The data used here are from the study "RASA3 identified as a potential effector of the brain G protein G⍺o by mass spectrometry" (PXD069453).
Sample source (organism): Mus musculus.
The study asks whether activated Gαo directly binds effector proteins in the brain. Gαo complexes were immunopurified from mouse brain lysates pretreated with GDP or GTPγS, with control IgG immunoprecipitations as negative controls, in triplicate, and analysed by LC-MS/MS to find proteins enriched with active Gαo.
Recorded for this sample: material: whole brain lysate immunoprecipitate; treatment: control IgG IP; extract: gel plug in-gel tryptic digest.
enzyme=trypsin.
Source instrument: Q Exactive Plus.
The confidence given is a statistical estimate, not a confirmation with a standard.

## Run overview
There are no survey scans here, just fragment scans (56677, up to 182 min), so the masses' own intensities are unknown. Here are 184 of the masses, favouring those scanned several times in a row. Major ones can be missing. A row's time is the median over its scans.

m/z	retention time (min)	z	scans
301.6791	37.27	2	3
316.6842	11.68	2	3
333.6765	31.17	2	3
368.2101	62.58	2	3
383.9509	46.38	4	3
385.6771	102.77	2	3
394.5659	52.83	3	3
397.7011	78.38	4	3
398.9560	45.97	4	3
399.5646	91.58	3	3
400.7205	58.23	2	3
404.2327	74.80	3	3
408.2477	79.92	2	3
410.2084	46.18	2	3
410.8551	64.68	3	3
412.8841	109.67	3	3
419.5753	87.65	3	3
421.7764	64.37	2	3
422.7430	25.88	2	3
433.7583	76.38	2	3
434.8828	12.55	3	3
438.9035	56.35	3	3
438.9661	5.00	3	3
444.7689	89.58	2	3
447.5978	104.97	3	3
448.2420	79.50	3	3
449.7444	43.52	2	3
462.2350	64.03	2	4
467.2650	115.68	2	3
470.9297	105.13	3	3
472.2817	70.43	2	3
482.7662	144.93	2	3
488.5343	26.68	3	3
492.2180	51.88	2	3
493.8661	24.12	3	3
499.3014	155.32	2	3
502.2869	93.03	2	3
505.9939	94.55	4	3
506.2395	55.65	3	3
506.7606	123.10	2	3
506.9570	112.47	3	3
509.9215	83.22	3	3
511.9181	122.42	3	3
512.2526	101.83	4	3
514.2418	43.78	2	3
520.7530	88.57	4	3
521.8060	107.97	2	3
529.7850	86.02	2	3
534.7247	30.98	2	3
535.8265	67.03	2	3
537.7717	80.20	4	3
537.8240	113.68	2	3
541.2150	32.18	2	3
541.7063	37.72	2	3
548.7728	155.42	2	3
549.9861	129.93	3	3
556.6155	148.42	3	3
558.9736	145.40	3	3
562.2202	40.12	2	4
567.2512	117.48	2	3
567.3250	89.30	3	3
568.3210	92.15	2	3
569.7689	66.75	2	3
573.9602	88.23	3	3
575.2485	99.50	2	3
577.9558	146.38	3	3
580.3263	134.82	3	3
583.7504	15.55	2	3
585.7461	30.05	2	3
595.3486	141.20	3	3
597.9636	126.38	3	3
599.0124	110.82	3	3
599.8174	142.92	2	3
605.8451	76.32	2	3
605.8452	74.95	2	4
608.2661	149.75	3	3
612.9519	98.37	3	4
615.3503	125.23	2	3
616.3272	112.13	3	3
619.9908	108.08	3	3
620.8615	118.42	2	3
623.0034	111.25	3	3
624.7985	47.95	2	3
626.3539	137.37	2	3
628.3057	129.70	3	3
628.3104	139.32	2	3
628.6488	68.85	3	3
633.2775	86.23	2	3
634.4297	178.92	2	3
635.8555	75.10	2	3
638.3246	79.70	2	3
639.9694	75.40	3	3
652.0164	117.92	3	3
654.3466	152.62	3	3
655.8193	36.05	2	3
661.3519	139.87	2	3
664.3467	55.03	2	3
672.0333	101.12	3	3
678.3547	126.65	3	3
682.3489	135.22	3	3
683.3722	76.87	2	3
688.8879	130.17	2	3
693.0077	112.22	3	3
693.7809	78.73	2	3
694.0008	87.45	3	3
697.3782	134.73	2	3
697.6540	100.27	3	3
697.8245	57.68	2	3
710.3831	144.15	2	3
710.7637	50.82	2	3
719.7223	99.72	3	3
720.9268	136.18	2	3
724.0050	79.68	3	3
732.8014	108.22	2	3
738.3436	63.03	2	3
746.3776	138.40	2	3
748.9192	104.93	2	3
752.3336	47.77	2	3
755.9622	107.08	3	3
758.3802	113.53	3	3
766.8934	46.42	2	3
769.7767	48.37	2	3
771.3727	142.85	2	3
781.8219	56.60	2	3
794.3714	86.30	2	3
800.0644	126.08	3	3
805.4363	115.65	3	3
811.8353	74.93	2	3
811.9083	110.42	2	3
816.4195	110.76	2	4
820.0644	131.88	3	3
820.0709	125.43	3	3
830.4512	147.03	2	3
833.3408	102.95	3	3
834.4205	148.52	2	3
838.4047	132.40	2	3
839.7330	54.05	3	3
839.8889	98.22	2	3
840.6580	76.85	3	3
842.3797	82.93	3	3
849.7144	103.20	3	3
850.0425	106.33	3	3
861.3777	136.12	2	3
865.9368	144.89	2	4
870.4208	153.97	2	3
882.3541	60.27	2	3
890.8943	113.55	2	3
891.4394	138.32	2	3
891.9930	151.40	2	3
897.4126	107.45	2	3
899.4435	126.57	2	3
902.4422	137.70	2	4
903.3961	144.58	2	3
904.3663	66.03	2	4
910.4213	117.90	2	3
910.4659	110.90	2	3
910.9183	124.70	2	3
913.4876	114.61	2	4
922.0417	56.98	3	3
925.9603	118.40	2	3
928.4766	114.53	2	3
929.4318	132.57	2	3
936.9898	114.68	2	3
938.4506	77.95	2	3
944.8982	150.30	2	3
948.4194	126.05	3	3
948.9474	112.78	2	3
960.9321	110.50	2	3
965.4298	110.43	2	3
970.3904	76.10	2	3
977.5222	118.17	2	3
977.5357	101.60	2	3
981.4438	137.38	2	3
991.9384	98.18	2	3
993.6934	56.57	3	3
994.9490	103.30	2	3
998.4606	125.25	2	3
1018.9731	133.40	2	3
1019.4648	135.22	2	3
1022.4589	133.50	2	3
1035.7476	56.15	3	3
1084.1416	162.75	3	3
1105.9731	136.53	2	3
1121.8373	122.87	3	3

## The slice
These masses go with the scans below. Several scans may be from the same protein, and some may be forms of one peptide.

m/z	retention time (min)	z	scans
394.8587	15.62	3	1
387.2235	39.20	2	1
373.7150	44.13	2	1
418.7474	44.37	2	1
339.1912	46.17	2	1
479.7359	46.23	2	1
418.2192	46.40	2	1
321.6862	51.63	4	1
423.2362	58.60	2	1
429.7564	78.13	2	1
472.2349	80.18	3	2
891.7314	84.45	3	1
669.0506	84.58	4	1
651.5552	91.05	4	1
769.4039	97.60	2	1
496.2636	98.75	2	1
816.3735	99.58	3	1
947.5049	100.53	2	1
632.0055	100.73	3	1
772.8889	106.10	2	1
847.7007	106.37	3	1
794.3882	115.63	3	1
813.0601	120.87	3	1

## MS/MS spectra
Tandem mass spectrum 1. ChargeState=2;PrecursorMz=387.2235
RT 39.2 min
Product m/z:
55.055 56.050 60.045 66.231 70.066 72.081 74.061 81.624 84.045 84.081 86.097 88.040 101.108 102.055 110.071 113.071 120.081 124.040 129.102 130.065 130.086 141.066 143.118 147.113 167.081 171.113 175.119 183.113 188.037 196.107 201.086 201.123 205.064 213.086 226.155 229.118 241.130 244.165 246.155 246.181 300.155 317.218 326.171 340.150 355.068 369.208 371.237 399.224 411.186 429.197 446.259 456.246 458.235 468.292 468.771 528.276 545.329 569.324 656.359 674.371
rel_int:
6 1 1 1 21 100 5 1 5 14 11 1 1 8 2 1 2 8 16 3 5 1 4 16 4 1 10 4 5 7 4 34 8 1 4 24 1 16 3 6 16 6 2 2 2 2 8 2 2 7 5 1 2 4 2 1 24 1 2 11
Ions assigned: y1 = 147.113 | y2 = 246.181 | y3 = 317.218 | y4 = 446.259 | y5 = 545.329 | y6 = 674.371 | b2 = 229.118 | y1-H2O = 129.102 | y1-NH3 = 130.086 | y6-H2O = 656.359 | a2 = 201.123 | internal-AV-CO = 143.118 | internal-AV = 171.113 | internal-EA = 201.086 | internal-VEA = 300.155 | internal-VEAV = 399.224 | internal-EVEA = 429.197 | imm(V) = 72.081 | imm(E-H2O) = 84.045 | imm(K-NH3) = 84.081 | imm(K) = 101.108 | imm(E) = 102.055
Top candidate: VEVEAVK (95%)

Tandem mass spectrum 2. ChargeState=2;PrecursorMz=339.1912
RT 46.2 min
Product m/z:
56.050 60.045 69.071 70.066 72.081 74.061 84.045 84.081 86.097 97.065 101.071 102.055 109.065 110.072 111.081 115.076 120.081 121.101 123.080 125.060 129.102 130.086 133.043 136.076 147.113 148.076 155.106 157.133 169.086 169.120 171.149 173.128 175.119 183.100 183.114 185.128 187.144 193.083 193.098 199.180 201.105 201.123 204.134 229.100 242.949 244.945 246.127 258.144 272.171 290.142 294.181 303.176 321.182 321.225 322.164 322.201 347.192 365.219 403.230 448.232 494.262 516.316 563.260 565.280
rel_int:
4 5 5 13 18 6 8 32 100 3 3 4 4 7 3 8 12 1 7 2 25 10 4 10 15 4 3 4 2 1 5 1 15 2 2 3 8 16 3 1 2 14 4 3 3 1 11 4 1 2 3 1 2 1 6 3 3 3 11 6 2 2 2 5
Ions assigned: none made
Top candidate: no reliable match

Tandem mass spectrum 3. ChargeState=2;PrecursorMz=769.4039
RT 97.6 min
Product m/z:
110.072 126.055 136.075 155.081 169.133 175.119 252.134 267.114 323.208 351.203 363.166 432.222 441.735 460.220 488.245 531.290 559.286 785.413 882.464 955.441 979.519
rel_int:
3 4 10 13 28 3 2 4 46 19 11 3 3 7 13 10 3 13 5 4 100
Ions assigned: y1 = 175.119 | y4 = 488.245 | y7 = 785.413 | y8 = 882.464 | y8(2+) = 441.735 | y9 = 979.519 | b4 = 363.166 | b5 = 460.220 | b6 = 559.286 | y10-NH3(2+) = 531.290 | a5 = 432.222 | internal-PG = 155.081 | internal-PPG = 252.134 | internal-PGPV = 351.203
Top candidate: (-17.03)-QPPGPVPPPSLPSER (99%)

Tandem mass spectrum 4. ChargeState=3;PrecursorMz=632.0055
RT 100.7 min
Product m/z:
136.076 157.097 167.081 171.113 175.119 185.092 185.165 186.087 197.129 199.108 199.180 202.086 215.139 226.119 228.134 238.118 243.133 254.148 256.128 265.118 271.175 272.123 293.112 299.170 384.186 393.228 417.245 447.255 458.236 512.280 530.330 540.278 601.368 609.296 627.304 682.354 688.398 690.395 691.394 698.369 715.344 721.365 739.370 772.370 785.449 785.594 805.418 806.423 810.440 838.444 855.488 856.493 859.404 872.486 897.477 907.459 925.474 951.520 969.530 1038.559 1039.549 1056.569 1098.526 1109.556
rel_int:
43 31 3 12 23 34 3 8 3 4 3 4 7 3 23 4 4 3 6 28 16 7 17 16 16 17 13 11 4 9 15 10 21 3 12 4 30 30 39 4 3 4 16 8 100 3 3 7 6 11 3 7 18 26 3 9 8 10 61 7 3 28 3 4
Ions assigned: y1 = 175.119 | y3 = 417.245 | y4 = 530.330 | y5 = 601.368 | y6 = 688.398 | y7 = 785.449 | y7(2+) = 393.228 | y8 = 872.486 | y9 = 969.530 | y10 = 1056.569 | b2 = 171.113 | b3 = 228.134 | b4 = 299.170 | b8 = 682.354 | b9 = 739.370 | b10 = 838.444 | b11 = 925.474 | b13 = 1109.556 | y9-H2O = 951.520 | y10-H2O = 1038.559 | y10-NH3 = 1039.549 | b9-H2O = 721.365 | b11-H2O = 907.459 | a4 = 271.175 | a10 = 810.440 | a11 = 897.477 | internal-GV = 157.097 | internal-SP-H2O = 167.081 | internal-SP = 185.092 | internal-GQ = 186.087 | internal-PT = 199.108 | internal-LE-CO = 215.139 | internal-GAP = 226.119 | internal-PTG-H2O = 238.118 | internal-LE = 243.133 | internal-PTG = 256.128 | internal-SPS = 272.123 | internal-PTGQ = 384.186 | internal-PTGQGV = 540.278
Top candidate: LGGAPTGQGVSPSPSAILER (99%)

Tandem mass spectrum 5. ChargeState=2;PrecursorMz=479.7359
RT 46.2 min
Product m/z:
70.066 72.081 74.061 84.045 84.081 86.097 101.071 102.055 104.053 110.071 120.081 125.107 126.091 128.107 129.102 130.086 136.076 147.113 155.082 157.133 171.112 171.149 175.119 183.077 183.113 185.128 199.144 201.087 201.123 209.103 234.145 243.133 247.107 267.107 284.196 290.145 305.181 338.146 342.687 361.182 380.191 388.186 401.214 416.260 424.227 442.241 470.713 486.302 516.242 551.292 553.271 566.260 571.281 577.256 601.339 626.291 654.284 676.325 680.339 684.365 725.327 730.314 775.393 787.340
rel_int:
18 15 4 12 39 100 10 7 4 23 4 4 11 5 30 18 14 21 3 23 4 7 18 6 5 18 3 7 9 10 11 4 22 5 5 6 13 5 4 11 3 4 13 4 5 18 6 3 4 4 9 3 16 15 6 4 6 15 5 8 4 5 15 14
Ions assigned: y1 = 147.113 | y2 = 234.145 | y3 = 305.181 | y4 = 442.241 | y5 = 571.281 | y6 = 684.365 | y6(2+) = 342.687 | b3 = 388.186 | b5 = 654.284 | b6 = 725.327 | y1-H2O = 129.102 | y1-NH3 = 130.086 | y4-H2O = 424.227 | y5-H2O = 553.271 | a1 = 84.045 | a2 = 247.107 | a5 = 626.291 | internal-HA = 209.103 | internal-LE = 243.133 | internal-EH = 267.107 | internal-EHA = 338.146 | internal-LEH = 380.191 | imm(K-NH3) = 84.081 | imm(L/I) = 86.097 | imm(Q) = 101.071 | imm(E) = 102.055 | imm(H) = 110.071 | imm(Y) = 136.076
Top candidate: (-17.03)-QYLEHASK (99%)

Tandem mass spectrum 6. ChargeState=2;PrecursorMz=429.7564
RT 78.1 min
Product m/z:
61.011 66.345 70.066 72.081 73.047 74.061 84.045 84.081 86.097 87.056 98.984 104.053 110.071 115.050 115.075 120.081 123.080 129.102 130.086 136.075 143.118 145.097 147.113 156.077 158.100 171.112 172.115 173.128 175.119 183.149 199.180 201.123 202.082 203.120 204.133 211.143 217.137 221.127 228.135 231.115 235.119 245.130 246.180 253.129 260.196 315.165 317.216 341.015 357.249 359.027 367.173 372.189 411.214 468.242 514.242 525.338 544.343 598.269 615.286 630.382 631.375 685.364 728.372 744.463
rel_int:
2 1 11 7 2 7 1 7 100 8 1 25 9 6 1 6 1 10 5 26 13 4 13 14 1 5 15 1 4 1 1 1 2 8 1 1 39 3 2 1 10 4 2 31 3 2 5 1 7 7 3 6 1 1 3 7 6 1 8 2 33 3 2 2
Ions assigned: y1 = 147.113 | y2 = 260.196 | y3 = 317.216 | y5 = 544.343 | y6 = 631.375 | y7 = 744.463 | b2 = 115.050 | b3 = 228.135 | b4 = 315.165 | y1-H2O = 129.102 | y1-NH3 = 130.086 | a2 = 87.056 | internal-GLSN = 372.189 | imm(K-NH3) = 84.081 | imm(L/I) = 86.097
Top candidate: GGLSNLGIK (99%)

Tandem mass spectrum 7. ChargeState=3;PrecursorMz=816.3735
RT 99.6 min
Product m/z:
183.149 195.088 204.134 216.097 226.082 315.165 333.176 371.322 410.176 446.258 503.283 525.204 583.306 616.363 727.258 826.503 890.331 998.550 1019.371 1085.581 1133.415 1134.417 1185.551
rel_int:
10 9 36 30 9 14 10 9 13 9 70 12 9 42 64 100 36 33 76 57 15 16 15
Ions assigned: y2 = 204.134 | y3 = 333.176 | y4 = 446.258 | y5 = 503.283 | y6 = 616.363 | y8 = 826.503 | y10 = 998.550 | y11 = 1085.581 | b2 = 195.088 | b5 = 410.176 | b6 = 525.204 | b8 = 727.258 | b9 = 890.331 | b10 = 1019.371 | b11 = 1133.415 | y3-H2O = 315.165 | internal-NT = 216.097 | b11 isotope = 1134.417
Top candidate: HGSGADSDYENTQSGDPLLGLEGK (99%)

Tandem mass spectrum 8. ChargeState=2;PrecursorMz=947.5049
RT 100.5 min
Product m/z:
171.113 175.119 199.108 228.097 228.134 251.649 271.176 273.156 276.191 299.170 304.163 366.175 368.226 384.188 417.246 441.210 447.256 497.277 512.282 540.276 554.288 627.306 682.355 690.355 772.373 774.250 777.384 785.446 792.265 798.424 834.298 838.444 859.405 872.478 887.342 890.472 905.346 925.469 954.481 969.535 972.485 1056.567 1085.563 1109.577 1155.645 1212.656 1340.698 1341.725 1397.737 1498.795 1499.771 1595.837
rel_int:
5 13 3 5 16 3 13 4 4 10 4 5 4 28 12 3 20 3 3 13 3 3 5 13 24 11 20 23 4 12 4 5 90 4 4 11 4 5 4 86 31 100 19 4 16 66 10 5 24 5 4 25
The same neutral mass as scan 4, in a different charge state and at about the same time. Shared peaks include scan 4's b11, b13, y1, y3, y7, y8, y9 and y10.
Ions assigned: y1 = 175.119 | y2 = 304.163 | y3 = 417.246 | y7 = 785.446 | y8 = 872.478 | y9 = 969.535 | y10 = 1056.567 | y11 = 1155.645 | y12 = 1212.656 | y13 = 1340.698 | y14 = 1397.737 | y15 = 1498.795 | y16 = 1595.837 | y16(2+) = 798.424 | b2 = 171.113 | b3 = 228.134 | b4 = 299.170 | b6 = 497.277 | b7 = 554.288 | b8 = 682.355 | b10 = 838.444 | b11 = 925.469 | b13 = 1109.577 | y14-H2O(2+) = 690.355 | a4 = 271.176 | internal-PT = 199.108 | internal-PTGQ = 384.188 | internal-PTGQG = 441.210 | internal-PTGQGV = 540.276
Top candidate: LGGAPTGQGVSPSPSAILER (99%)

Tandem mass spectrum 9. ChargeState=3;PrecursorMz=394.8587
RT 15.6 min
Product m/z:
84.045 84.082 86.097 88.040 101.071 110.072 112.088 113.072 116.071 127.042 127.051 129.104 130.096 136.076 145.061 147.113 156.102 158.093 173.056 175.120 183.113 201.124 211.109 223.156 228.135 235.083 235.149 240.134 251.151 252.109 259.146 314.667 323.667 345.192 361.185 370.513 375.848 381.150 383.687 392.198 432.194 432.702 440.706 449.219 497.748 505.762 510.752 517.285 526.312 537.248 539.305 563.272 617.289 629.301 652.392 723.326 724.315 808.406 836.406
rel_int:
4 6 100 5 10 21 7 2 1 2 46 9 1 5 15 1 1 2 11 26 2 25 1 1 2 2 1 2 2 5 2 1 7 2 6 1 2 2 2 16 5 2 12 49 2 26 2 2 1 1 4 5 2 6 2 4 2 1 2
Ions assigned: y1 = 175.120 | y3 = 361.185 | y4 = 517.285 | y4(2+) = 259.146 | y5(2+) = 323.667 | y6(2+) = 392.198 | y7(2+) = 449.219 | y8(2+) = 505.762 | y9(2+) = 563.272 | b2 = 173.056 | b5 = 537.248 | y1-NH3 = 158.093 | y5-NH3 = 629.301 | y5-H2O(2+) = 314.667 | y6-NH3(2+) = 383.687 | y7-NH3(2+) = 440.706 | a2 = 145.061 | internal-IN = 228.135 | internal-NH = 252.109 | internal-NHE = 381.150 | imm(E-H2O) = 84.045 | imm(L/I) = 86.097 | imm(D) = 88.040 | imm(H) = 110.072 | imm(R-NH3) = 112.088
Top candidate: GDINHERGER (99%)

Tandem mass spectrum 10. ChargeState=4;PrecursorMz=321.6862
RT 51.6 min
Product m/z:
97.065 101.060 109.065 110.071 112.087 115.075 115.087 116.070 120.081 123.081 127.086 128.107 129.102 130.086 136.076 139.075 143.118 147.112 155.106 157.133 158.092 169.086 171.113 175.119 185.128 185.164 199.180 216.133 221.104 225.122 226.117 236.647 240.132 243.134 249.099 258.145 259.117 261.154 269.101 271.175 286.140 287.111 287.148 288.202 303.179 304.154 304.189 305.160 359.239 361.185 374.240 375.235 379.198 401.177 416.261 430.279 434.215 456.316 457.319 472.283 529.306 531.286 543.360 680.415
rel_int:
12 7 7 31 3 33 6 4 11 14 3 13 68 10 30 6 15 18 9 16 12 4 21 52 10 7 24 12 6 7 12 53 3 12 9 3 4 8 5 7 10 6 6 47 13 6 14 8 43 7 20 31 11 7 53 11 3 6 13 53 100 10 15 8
Ions assigned: y1 = 175.119 | y2 = 288.202 | y3 = 359.239 | y5 = 543.360 | y6 = 680.415 | b2 = 216.133 | b3 = 379.198 | y1-NH3 = 158.092 | y2-NH3 = 271.175 | b3-H2O = 361.185 | internal-PQHA = 434.215 | imm(H) = 110.071 | imm(R-NH3) = 112.087 | imm(Y) = 136.076
Top candidate: SKYPQHALALR (99%)

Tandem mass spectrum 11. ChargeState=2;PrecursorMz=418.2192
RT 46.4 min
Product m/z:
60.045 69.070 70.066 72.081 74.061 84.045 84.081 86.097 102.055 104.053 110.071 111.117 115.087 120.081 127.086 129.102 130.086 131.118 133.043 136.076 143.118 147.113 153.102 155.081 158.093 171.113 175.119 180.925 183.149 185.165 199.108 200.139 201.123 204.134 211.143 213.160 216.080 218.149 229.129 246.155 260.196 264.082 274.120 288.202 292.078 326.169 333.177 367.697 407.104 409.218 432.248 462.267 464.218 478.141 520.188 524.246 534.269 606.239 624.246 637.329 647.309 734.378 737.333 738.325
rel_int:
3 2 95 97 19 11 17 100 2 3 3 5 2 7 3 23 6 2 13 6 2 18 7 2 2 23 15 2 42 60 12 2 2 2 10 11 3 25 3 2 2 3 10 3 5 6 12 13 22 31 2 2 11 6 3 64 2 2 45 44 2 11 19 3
Ions assigned: y1 = 175.119 | y2 = 246.155 | y3 = 409.218 | y4 = 524.246 | y5 = 637.329 | y6 = 734.378 | y6(2+) = 367.697 | b2 = 199.108 | y1-NH3 = 158.093 | y2-NH3 = 229.129 | a1 = 74.061 | a2 = 171.113 | internal-PI-CO = 183.149 | internal-PI = 211.143 | internal-PID = 326.169 | imm(P) = 70.066 | imm(L/I) = 86.097 | imm(Y) = 136.076
Top candidate: TPIDYAR (98%)

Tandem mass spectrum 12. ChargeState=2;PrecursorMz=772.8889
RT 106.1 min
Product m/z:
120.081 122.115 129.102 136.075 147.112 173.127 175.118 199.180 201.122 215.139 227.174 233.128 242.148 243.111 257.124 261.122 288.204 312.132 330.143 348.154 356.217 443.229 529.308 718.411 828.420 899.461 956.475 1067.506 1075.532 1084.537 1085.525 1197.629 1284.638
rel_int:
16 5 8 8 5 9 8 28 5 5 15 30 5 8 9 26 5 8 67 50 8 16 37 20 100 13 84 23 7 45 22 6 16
Ions assigned: none made
Top candidate: no reliable match

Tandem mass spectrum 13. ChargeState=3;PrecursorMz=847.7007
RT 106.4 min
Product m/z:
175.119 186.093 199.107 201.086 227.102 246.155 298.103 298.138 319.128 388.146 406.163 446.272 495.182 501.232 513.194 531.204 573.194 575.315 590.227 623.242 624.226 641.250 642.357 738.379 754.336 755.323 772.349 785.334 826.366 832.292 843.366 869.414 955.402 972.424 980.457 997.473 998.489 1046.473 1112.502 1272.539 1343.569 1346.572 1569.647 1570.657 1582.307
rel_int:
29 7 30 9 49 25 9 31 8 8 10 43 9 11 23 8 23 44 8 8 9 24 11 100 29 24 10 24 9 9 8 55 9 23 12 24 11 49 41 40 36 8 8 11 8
Ions assigned: y1 = 175.119 | y2 = 246.155 | y4 = 446.272 | y5 = 575.315 | y6 = 738.379 | y7 = 869.414 | y8 = 997.473 | y9 = 1112.502 | y10 = 1272.539 | y11 = 1343.569 | y13 = 1569.647 | y13(2+) = 785.334 | b5 = 531.204 | b7 = 772.349 | b9 = 972.424 | y8-NH3 = 980.457 | b3-H2O = 298.103 | b5-H2O = 513.194 | b6-H2O = 641.250 | b7-H2O = 754.336 | b7-NH3 = 755.323 | b8-NH3 = 826.366 | b9-NH3 = 955.402 | internal-EP-CO = 199.107 | internal-AE = 201.086 | internal-EP = 227.102 | internal-AEP = 298.138 | internal-PEAC(+57.02)D = 573.194 | y13 isotope = 1570.657
Top candidate: EGENTQIAEPEAC(+57.02)DQMYESLAR (99%)

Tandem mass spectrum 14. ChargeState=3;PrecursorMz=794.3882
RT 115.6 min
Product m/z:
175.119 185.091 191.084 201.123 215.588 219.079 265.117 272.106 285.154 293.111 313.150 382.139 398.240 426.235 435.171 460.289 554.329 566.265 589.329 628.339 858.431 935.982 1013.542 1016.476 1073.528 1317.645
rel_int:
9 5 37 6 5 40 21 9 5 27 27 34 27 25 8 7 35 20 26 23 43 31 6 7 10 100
Ions assigned: y1 = 175.119 | y4 = 460.289 | y5 = 589.329 | y8 = 858.431 | y11 = 1073.528 | y13 = 1317.645 | y19(2+) = 935.982 | b2 = 219.079 | b3 = 382.139 | a2 = 191.084 | internal-YE-CO = 265.117 | internal-YE = 293.111 | internal-PGSA = 313.150 | internal-PGSAL = 426.235 | internal-PGSALK = 554.329
Top candidate: SMYEPGSALKPFGGTPGDELATR (90%)

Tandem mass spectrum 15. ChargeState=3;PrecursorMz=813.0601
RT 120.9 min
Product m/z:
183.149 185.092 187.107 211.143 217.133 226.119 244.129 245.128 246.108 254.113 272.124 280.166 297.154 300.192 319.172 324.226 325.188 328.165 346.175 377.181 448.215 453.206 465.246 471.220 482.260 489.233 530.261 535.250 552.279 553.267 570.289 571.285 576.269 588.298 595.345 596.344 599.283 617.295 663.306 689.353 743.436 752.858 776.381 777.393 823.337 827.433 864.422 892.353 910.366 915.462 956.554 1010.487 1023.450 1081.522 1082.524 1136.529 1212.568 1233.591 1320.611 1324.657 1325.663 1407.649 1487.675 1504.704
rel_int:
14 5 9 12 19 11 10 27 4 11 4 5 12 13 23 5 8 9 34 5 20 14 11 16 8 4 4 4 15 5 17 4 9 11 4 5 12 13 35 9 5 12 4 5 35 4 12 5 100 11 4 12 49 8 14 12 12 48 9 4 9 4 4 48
Ions assigned: y3 = 319.172 | y4 = 448.215 | y5 = 576.269 | y6 = 663.306 | y7 = 823.337 | y8 = 910.366 | y9 = 1023.450 | y10 = 1136.529 | y11 = 1233.591 | y11(2+) = 617.295 | y12 = 1320.611 | y13 = 1407.649 | y14 = 1504.704 | y14(2+) = 752.858 | b3 = 244.129 | b6 = 489.233 | b7 = 588.298 | y2-NH3 = 245.128 | y8-H2O = 892.353 | y14-NH3 = 1487.675 | b3-H2O = 226.119 | b4-H2O = 297.154 | b6-H2O = 471.220 | b7-H2O = 570.289 | b10-H2O = 915.462 | internal-PL-CO = 183.149 | internal-PS = 185.092 | internal-VS = 187.107 | internal-PL = 211.143 | internal-SAS = 246.108 | internal-PSS-H2O = 254.113 | internal-PSS = 272.124 | internal-PLL = 324.226 | internal-PFT-H2O = 328.165 | internal-PFT = 346.175 | internal-PSSPL = 482.260 | internal-PFTPS = 530.261 | internal-PSSPLL = 595.345
Top candidate: GVSASSVPFTPSSPLLSC(+57.02)SQEGSR (99%)

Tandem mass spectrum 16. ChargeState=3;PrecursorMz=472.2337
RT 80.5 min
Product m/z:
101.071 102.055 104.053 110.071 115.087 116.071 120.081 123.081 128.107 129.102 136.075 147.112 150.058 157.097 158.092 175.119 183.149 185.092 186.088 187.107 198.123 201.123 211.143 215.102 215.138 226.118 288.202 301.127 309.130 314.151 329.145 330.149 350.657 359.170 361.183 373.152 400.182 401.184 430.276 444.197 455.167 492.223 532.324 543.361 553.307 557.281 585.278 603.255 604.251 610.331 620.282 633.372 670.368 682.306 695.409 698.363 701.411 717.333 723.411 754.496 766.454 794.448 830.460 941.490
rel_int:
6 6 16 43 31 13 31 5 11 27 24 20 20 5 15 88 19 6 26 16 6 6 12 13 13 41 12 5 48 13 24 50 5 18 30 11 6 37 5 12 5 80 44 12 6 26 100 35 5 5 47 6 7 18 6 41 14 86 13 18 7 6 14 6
Ions assigned: y1 = 175.119 | y3 = 361.183 | y4 = 492.223 | y5 = 620.282 | y6 = 717.333 | y6(2+) = 359.170 | b3 = 309.130 | b5 = 585.278 | b6 = 698.363 | y1-NH3 = 158.092 | y5-NH3 = 603.255 | y6-NH3(2+) = 350.657 | b4-NH3 = 455.167 | a5 = 557.281 | a6 = 670.368 | internal-IP-CO = 183.149 | internal-PQ-CO = 198.123 | internal-IP = 211.143 | internal-PQ = 226.118 | internal-HY = 301.127 | imm(Q) = 101.071 | imm(M) = 104.053 | imm(H) = 110.071 | imm(Y) = 136.075
Top candidate: NGHYIIPQMADR (99%)

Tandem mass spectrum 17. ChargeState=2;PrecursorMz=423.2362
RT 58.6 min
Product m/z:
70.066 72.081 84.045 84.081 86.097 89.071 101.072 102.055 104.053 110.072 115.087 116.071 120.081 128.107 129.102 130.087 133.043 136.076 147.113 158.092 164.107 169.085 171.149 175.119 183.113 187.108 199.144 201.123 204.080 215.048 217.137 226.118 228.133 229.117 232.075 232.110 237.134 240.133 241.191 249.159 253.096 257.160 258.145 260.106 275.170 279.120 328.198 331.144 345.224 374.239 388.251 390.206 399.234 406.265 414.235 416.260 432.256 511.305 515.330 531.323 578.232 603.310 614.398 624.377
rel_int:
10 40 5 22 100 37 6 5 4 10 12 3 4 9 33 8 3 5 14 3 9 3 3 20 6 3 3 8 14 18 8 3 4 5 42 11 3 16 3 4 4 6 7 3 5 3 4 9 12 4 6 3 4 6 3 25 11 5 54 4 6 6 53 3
Ions assigned: y1 = 175.119 | y3 = 345.224 | y4 = 416.260 | y5 = 515.330 | y6 = 614.398 | b2 = 232.075 | b3 = 331.144 | y1-NH3 = 158.092 | y3-NH3 = 328.198 | y4-NH3 = 399.234 | a2 = 204.080 | parent-H2O(2+) = 414.235 | internal-VV-CO = 171.149 | internal-VV = 199.144 | internal-VAG = 228.133 | internal-C(+57.02)V-CO = 232.110 | internal-C(+57.02)V = 260.106 | imm(V) = 72.081 | imm(L/I) = 86.097 | imm(C(cam)) = 133.043
Top candidate: AC(+57.02)VVAGLR (99%)

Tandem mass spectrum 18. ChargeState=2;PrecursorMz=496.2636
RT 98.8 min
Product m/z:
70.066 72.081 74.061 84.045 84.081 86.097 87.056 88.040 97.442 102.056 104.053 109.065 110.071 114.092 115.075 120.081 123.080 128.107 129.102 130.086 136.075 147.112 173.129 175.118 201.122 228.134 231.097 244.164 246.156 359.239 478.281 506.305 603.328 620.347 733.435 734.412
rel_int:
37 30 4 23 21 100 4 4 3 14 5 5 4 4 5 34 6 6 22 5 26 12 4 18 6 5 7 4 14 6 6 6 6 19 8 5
Ions assigned: y1 = 175.118 | y2 = 246.156 | y3 = 359.239 | y4 = 506.305 | y5 = 620.347 | y6 = 733.435 | y5-NH3 = 603.328 | a1 = 102.056 | a2 = 231.097 | internal-LN = 228.134 | imm(E-H2O) = 84.045 | imm(L/I) = 86.097 | imm(N) = 87.056 | imm(F) = 120.081
Top candidate: EELNFLAR (95%)

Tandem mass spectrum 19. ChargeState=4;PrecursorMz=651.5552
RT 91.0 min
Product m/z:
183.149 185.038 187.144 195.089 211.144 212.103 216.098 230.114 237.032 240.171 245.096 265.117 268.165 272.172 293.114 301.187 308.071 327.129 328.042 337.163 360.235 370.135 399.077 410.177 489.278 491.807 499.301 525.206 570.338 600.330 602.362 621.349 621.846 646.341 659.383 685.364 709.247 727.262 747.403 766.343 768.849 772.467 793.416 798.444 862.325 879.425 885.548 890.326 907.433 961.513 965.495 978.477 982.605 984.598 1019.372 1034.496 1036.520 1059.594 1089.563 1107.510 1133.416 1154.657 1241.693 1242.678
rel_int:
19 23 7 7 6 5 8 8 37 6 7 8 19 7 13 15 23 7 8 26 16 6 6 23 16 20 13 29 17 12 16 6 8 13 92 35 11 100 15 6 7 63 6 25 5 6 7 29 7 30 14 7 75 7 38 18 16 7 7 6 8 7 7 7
Relative to scan 7, this peptide measures about 156.09 Da heavier. Recurring here: scan 7's b2, b5, b6, b8, b9, b10 and b11. Moved by the same mass: scan 7's y2 to 360.235 (y3 here), y3 to 489.278 (y4 here), y4 to 602.362 (y5 here), y5 to 659.383 (y6 here), y6 to 772.467 (y7 here).
Ions assigned: y3 = 360.235 | y4 = 489.278 | y5 = 602.362 | y6 = 659.383 | y7 = 772.467 | y8 = 885.548 | y9 = 982.605 | y9(2+) = 491.807 | y11 = 1154.657 | y12 = 1241.693 | y12(2+) = 621.349 | b2 = 195.089 | b5 = 410.177 | b6 = 525.206 | b8 = 727.262 | b9 = 890.326 | b10 = 1019.372 | b11 = 1133.416 | b8-H2O = 709.247 | internal-PL-CO = 183.149 | internal-PL = 211.144 | internal-TQ-H2O = 212.103 | internal-NT = 216.098 | internal-TQ = 230.114 | internal-YE-CO = 265.117 | internal-YE = 293.114 | y12(2+) isotope = 621.846
Top candidate: HGSGADSDYENTQSGDPLLGLEGKR (99%)

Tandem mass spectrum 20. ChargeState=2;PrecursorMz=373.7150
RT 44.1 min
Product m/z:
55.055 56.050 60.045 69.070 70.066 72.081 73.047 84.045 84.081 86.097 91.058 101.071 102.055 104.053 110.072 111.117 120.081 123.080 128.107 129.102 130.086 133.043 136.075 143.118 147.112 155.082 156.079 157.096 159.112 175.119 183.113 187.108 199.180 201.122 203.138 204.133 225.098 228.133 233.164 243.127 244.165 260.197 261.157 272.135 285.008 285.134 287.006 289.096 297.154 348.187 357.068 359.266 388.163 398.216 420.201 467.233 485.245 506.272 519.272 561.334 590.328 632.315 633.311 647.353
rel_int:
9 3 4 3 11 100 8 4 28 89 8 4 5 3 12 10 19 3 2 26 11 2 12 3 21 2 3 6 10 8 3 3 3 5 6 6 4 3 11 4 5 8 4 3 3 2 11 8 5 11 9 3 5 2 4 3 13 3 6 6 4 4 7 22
Ions assigned: y1 = 147.112 | y2 = 260.197 | y3 = 359.266 | y5 = 590.328 | y6 = 647.353 | b2 = 157.096 | b3 = 228.133 | b4 = 388.163 | y1-NH3 = 130.086 | a2 = 129.102 | internal-GAC(+57.02) = 289.096 | imm(V) = 72.081 | imm(K-NH3) = 84.081 | imm(L/I) = 86.097 | imm(C(cam)) = 133.043
Top candidate: VGAC(+57.02)VLK (99%)

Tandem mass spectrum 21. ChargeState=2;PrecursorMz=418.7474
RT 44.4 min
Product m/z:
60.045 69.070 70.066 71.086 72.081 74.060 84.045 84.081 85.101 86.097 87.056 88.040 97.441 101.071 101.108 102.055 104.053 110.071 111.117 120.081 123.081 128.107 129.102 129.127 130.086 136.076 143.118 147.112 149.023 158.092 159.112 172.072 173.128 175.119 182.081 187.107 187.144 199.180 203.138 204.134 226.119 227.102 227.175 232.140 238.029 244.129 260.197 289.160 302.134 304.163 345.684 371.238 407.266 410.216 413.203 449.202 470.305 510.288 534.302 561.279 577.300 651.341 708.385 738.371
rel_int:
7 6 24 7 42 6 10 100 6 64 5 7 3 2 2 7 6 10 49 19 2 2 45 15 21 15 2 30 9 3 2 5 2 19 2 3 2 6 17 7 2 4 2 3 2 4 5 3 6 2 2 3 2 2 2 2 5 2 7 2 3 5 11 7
Ions assigned: y1 = 147.112 | y2 = 260.197 | y3 = 407.266 | y6 = 708.385 | b2 = 244.129 | b5 = 577.300 | y1-H2O = 129.102 | y1-NH3 = 130.086 | b2-H2O = 226.119 | b2-NH3 = 227.102 | b4-NH3 = 413.203 | a1 = 101.108 | internal-DSV = 302.134 | internal-DSVF = 449.202 | imm(S) = 60.045 | imm(V) = 72.081 | imm(K-NH3) = 84.081 | imm(L/I) = 86.097 | imm(D) = 88.040 | imm(F) = 120.081
Top candidate: KDSVFIK (98%)

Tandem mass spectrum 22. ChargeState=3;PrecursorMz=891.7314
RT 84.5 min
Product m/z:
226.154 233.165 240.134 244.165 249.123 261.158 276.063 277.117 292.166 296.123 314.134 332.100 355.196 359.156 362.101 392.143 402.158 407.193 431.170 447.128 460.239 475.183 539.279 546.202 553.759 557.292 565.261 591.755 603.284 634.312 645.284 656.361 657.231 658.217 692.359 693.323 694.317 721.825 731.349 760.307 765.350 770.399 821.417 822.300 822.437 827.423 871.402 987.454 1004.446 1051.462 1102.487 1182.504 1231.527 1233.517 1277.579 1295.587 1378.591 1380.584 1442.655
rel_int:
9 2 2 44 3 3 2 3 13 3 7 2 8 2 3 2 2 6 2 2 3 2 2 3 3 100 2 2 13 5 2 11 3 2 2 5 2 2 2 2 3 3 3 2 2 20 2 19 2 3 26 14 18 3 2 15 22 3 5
Ions assigned: y2 = 244.165 | y4 = 460.239 | y5 = 557.292 | y6 = 656.361 | y7 = 770.399 | y8 = 827.423 | y9 = 987.454 | y10 = 1102.487 | y11 = 1231.527 | y12 = 1378.591 | b2 = 292.166 | b3 = 407.193 | b5 = 565.261 | b6 = 693.323 | b7 = 821.417 | b9 = 1051.462 | b10 = 1182.504 | b10(2+) = 591.755 | b11 = 1295.587 | b12 = 1442.655 | b12(2+) = 721.825 | y2-H2O = 226.154 | y3-H2O = 355.196 | y5-H2O = 539.279 | b11-H2O = 1277.579 | internal-IF-CO = 233.165 | internal-FE-CO = 249.123 | internal-IF = 261.158 | internal-DC(+57.02) = 276.063 | internal-FE = 277.117 | internal-PSE-H2O = 296.123 | internal-PSE = 314.134 | internal-C(+57.02)GN = 332.100 | internal-KDD = 359.156 | internal-DDM = 362.101 | internal-FED = 392.143 | internal-C(+57.02)GNV = 431.170 | internal-DC(+57.02)GN = 447.128 | internal-DDMI = 475.183
Top candidate: YKDSAQKDDMIFEDC(+57.02)GNVPSEPK (99%)

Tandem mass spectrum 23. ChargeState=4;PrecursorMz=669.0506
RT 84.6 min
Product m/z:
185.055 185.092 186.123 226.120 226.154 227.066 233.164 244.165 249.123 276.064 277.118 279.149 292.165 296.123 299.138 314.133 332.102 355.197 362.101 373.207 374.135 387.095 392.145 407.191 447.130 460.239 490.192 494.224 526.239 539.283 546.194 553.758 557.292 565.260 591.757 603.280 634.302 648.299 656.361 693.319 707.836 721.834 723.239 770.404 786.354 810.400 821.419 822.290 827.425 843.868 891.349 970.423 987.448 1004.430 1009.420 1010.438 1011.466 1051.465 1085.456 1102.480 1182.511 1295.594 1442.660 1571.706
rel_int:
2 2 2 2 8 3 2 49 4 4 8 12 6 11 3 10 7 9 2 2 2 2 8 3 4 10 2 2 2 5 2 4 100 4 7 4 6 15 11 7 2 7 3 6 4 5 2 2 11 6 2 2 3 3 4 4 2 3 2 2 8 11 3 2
Same neutral mass as scan 22, at another charge and at about the same time. Shared peaks include scan 22's y2, y4, y5, y6, y7, y8, y9 and y10.
Ions assigned: y2 = 244.165 | y3 = 373.207 | y4 = 460.239 | y5 = 557.292 | y5(2+) = 279.149 | y6 = 656.361 | y7 = 770.404 | y8 = 827.425 | y9 = 987.448 | y10 = 1102.480 | b2 = 292.165 | b3 = 407.191 | b4 = 494.224 | b5 = 565.260 | b6 = 693.319 | b7 = 821.419 | b9 = 1051.465 | b9(2+) = 526.239 | b10 = 1182.511 | b10(2+) = 591.757 | b11 = 1295.594 | b11(2+) = 648.299 | b12 = 1442.660 | b12(2+) = 721.834 | b13 = 1571.706 | b13(2+) = 786.354 | b14(2+) = 843.868 | b17(2+) = 1009.420 | y2-H2O = 226.154 | y3-H2O = 355.197 | y5-H2O = 539.283 | y8-NH3 = 810.400 | y9-NH3 = 970.423 | y10-NH3 = 1085.456 | internal-PS = 185.092 | internal-FE-CO = 249.123 | internal-DC(+57.02) = 276.064 | internal-FE = 277.118 | internal-PSE-H2O = 296.123 | internal-PSE = 314.133 | internal-C(+57.02)GN = 332.102 | internal-DDM = 362.101 | internal-FED-H2O = 374.135 | internal-FED = 392.145 | internal-DC(+57.02)GN = 447.130 | internal-KDDM = 490.192
Top candidate: YKDSAQKDDMIFEDC(+57.02)GNVPSEPK (99%)

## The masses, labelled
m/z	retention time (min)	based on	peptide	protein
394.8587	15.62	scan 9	GDINHERGER	Atp1b1
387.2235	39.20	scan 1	VEVEAVK	Srcin1
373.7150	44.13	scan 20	VGAC(+57.02)VLK	Prxl2b
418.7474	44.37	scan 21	KDSVFIK	Srcin1
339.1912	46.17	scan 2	unknown	-
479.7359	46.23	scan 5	(-17.03)-QYLEHASK	Trappc6b
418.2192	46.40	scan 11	TPIDYAR	Git1 (or a close relative)
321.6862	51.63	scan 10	SKYPQHALALR	Srcin1
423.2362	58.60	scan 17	AC(+57.02)VVAGLR	Prxl2b
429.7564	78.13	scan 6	GGLSNLGIK	Trappc6b
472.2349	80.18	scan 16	NGHYIIPQMADR	Git1
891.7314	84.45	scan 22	YKDSAQKDDMIFEDC(+57.02)GNVPSEPK	Atp1b1
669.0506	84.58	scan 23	YKDSAQKDDMIFEDC(+57.02)GNVPSEPK	Atp1b1
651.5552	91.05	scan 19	HGSGADSDYENTQSGDPLLGLEGKR	Git1
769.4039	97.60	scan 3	(-17.03)-QPPGPVPPPSLPSER	Git1
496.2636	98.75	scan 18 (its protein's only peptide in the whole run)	EELNFLAR	Oscp1 (rests on one peptide)
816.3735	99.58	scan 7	HGSGADSDYENTQSGDPLLGLEGK	Git1
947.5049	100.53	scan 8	LGGAPTGQGVSPSPSAILER	Srcin1
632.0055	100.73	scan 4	LGGAPTGQGVSPSPSAILER	Srcin1
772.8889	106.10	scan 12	unknown	-
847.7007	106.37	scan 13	EGENTQIAEPEAC(+57.02)DQMYESLAR	Uqcc2
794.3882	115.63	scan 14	SMYEPGSALKPFGGTPGDELATR	Git1
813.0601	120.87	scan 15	GVSASSVPFTPSSPLLSC(+57.02)SQEGSR	Git1

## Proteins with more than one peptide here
- Scans 1, 4, 8, 10 and 21: 4 peptides of SRC kinase signaling inhibitor 1 (Srcin1, Q9QWI6). These scans cover residues 123-133, 420-439, 860-866 and 1100-1106 of its 1250 residues.
- Scans 3, 7, 11, 14, 15, 16 and 19: 7 peptides of ARF GTPase-activating protein GIT1 (Git1, Q68FF6). These scans cover residues 202-208, 243-254, 482-496, 517-539, 568-591 and 599-623 of its 770 residues. 1 of the peptides could also come from a close relative.
- Scans 5 and 6: 2 peptides of Trafficking protein particle complex subunit 6B (Trappc6b, Q9D289). These scans cover residues 110-117 and 128-136 of its 158 residues.
- Scans 9, 22 and 23: 2 peptides of Sodium/potassium-transporting ATPase subunit beta-1 (Atp1b1, P14094). These scans cover residues 112-134 and 137-146 of its 304 residues.
- Scans 17 and 20: 2 peptides of Prostamide/prostaglandin F synthase (Prxl2b, Q9DB60). These scans cover residues 9-15 and 33-40 of its 201 residues.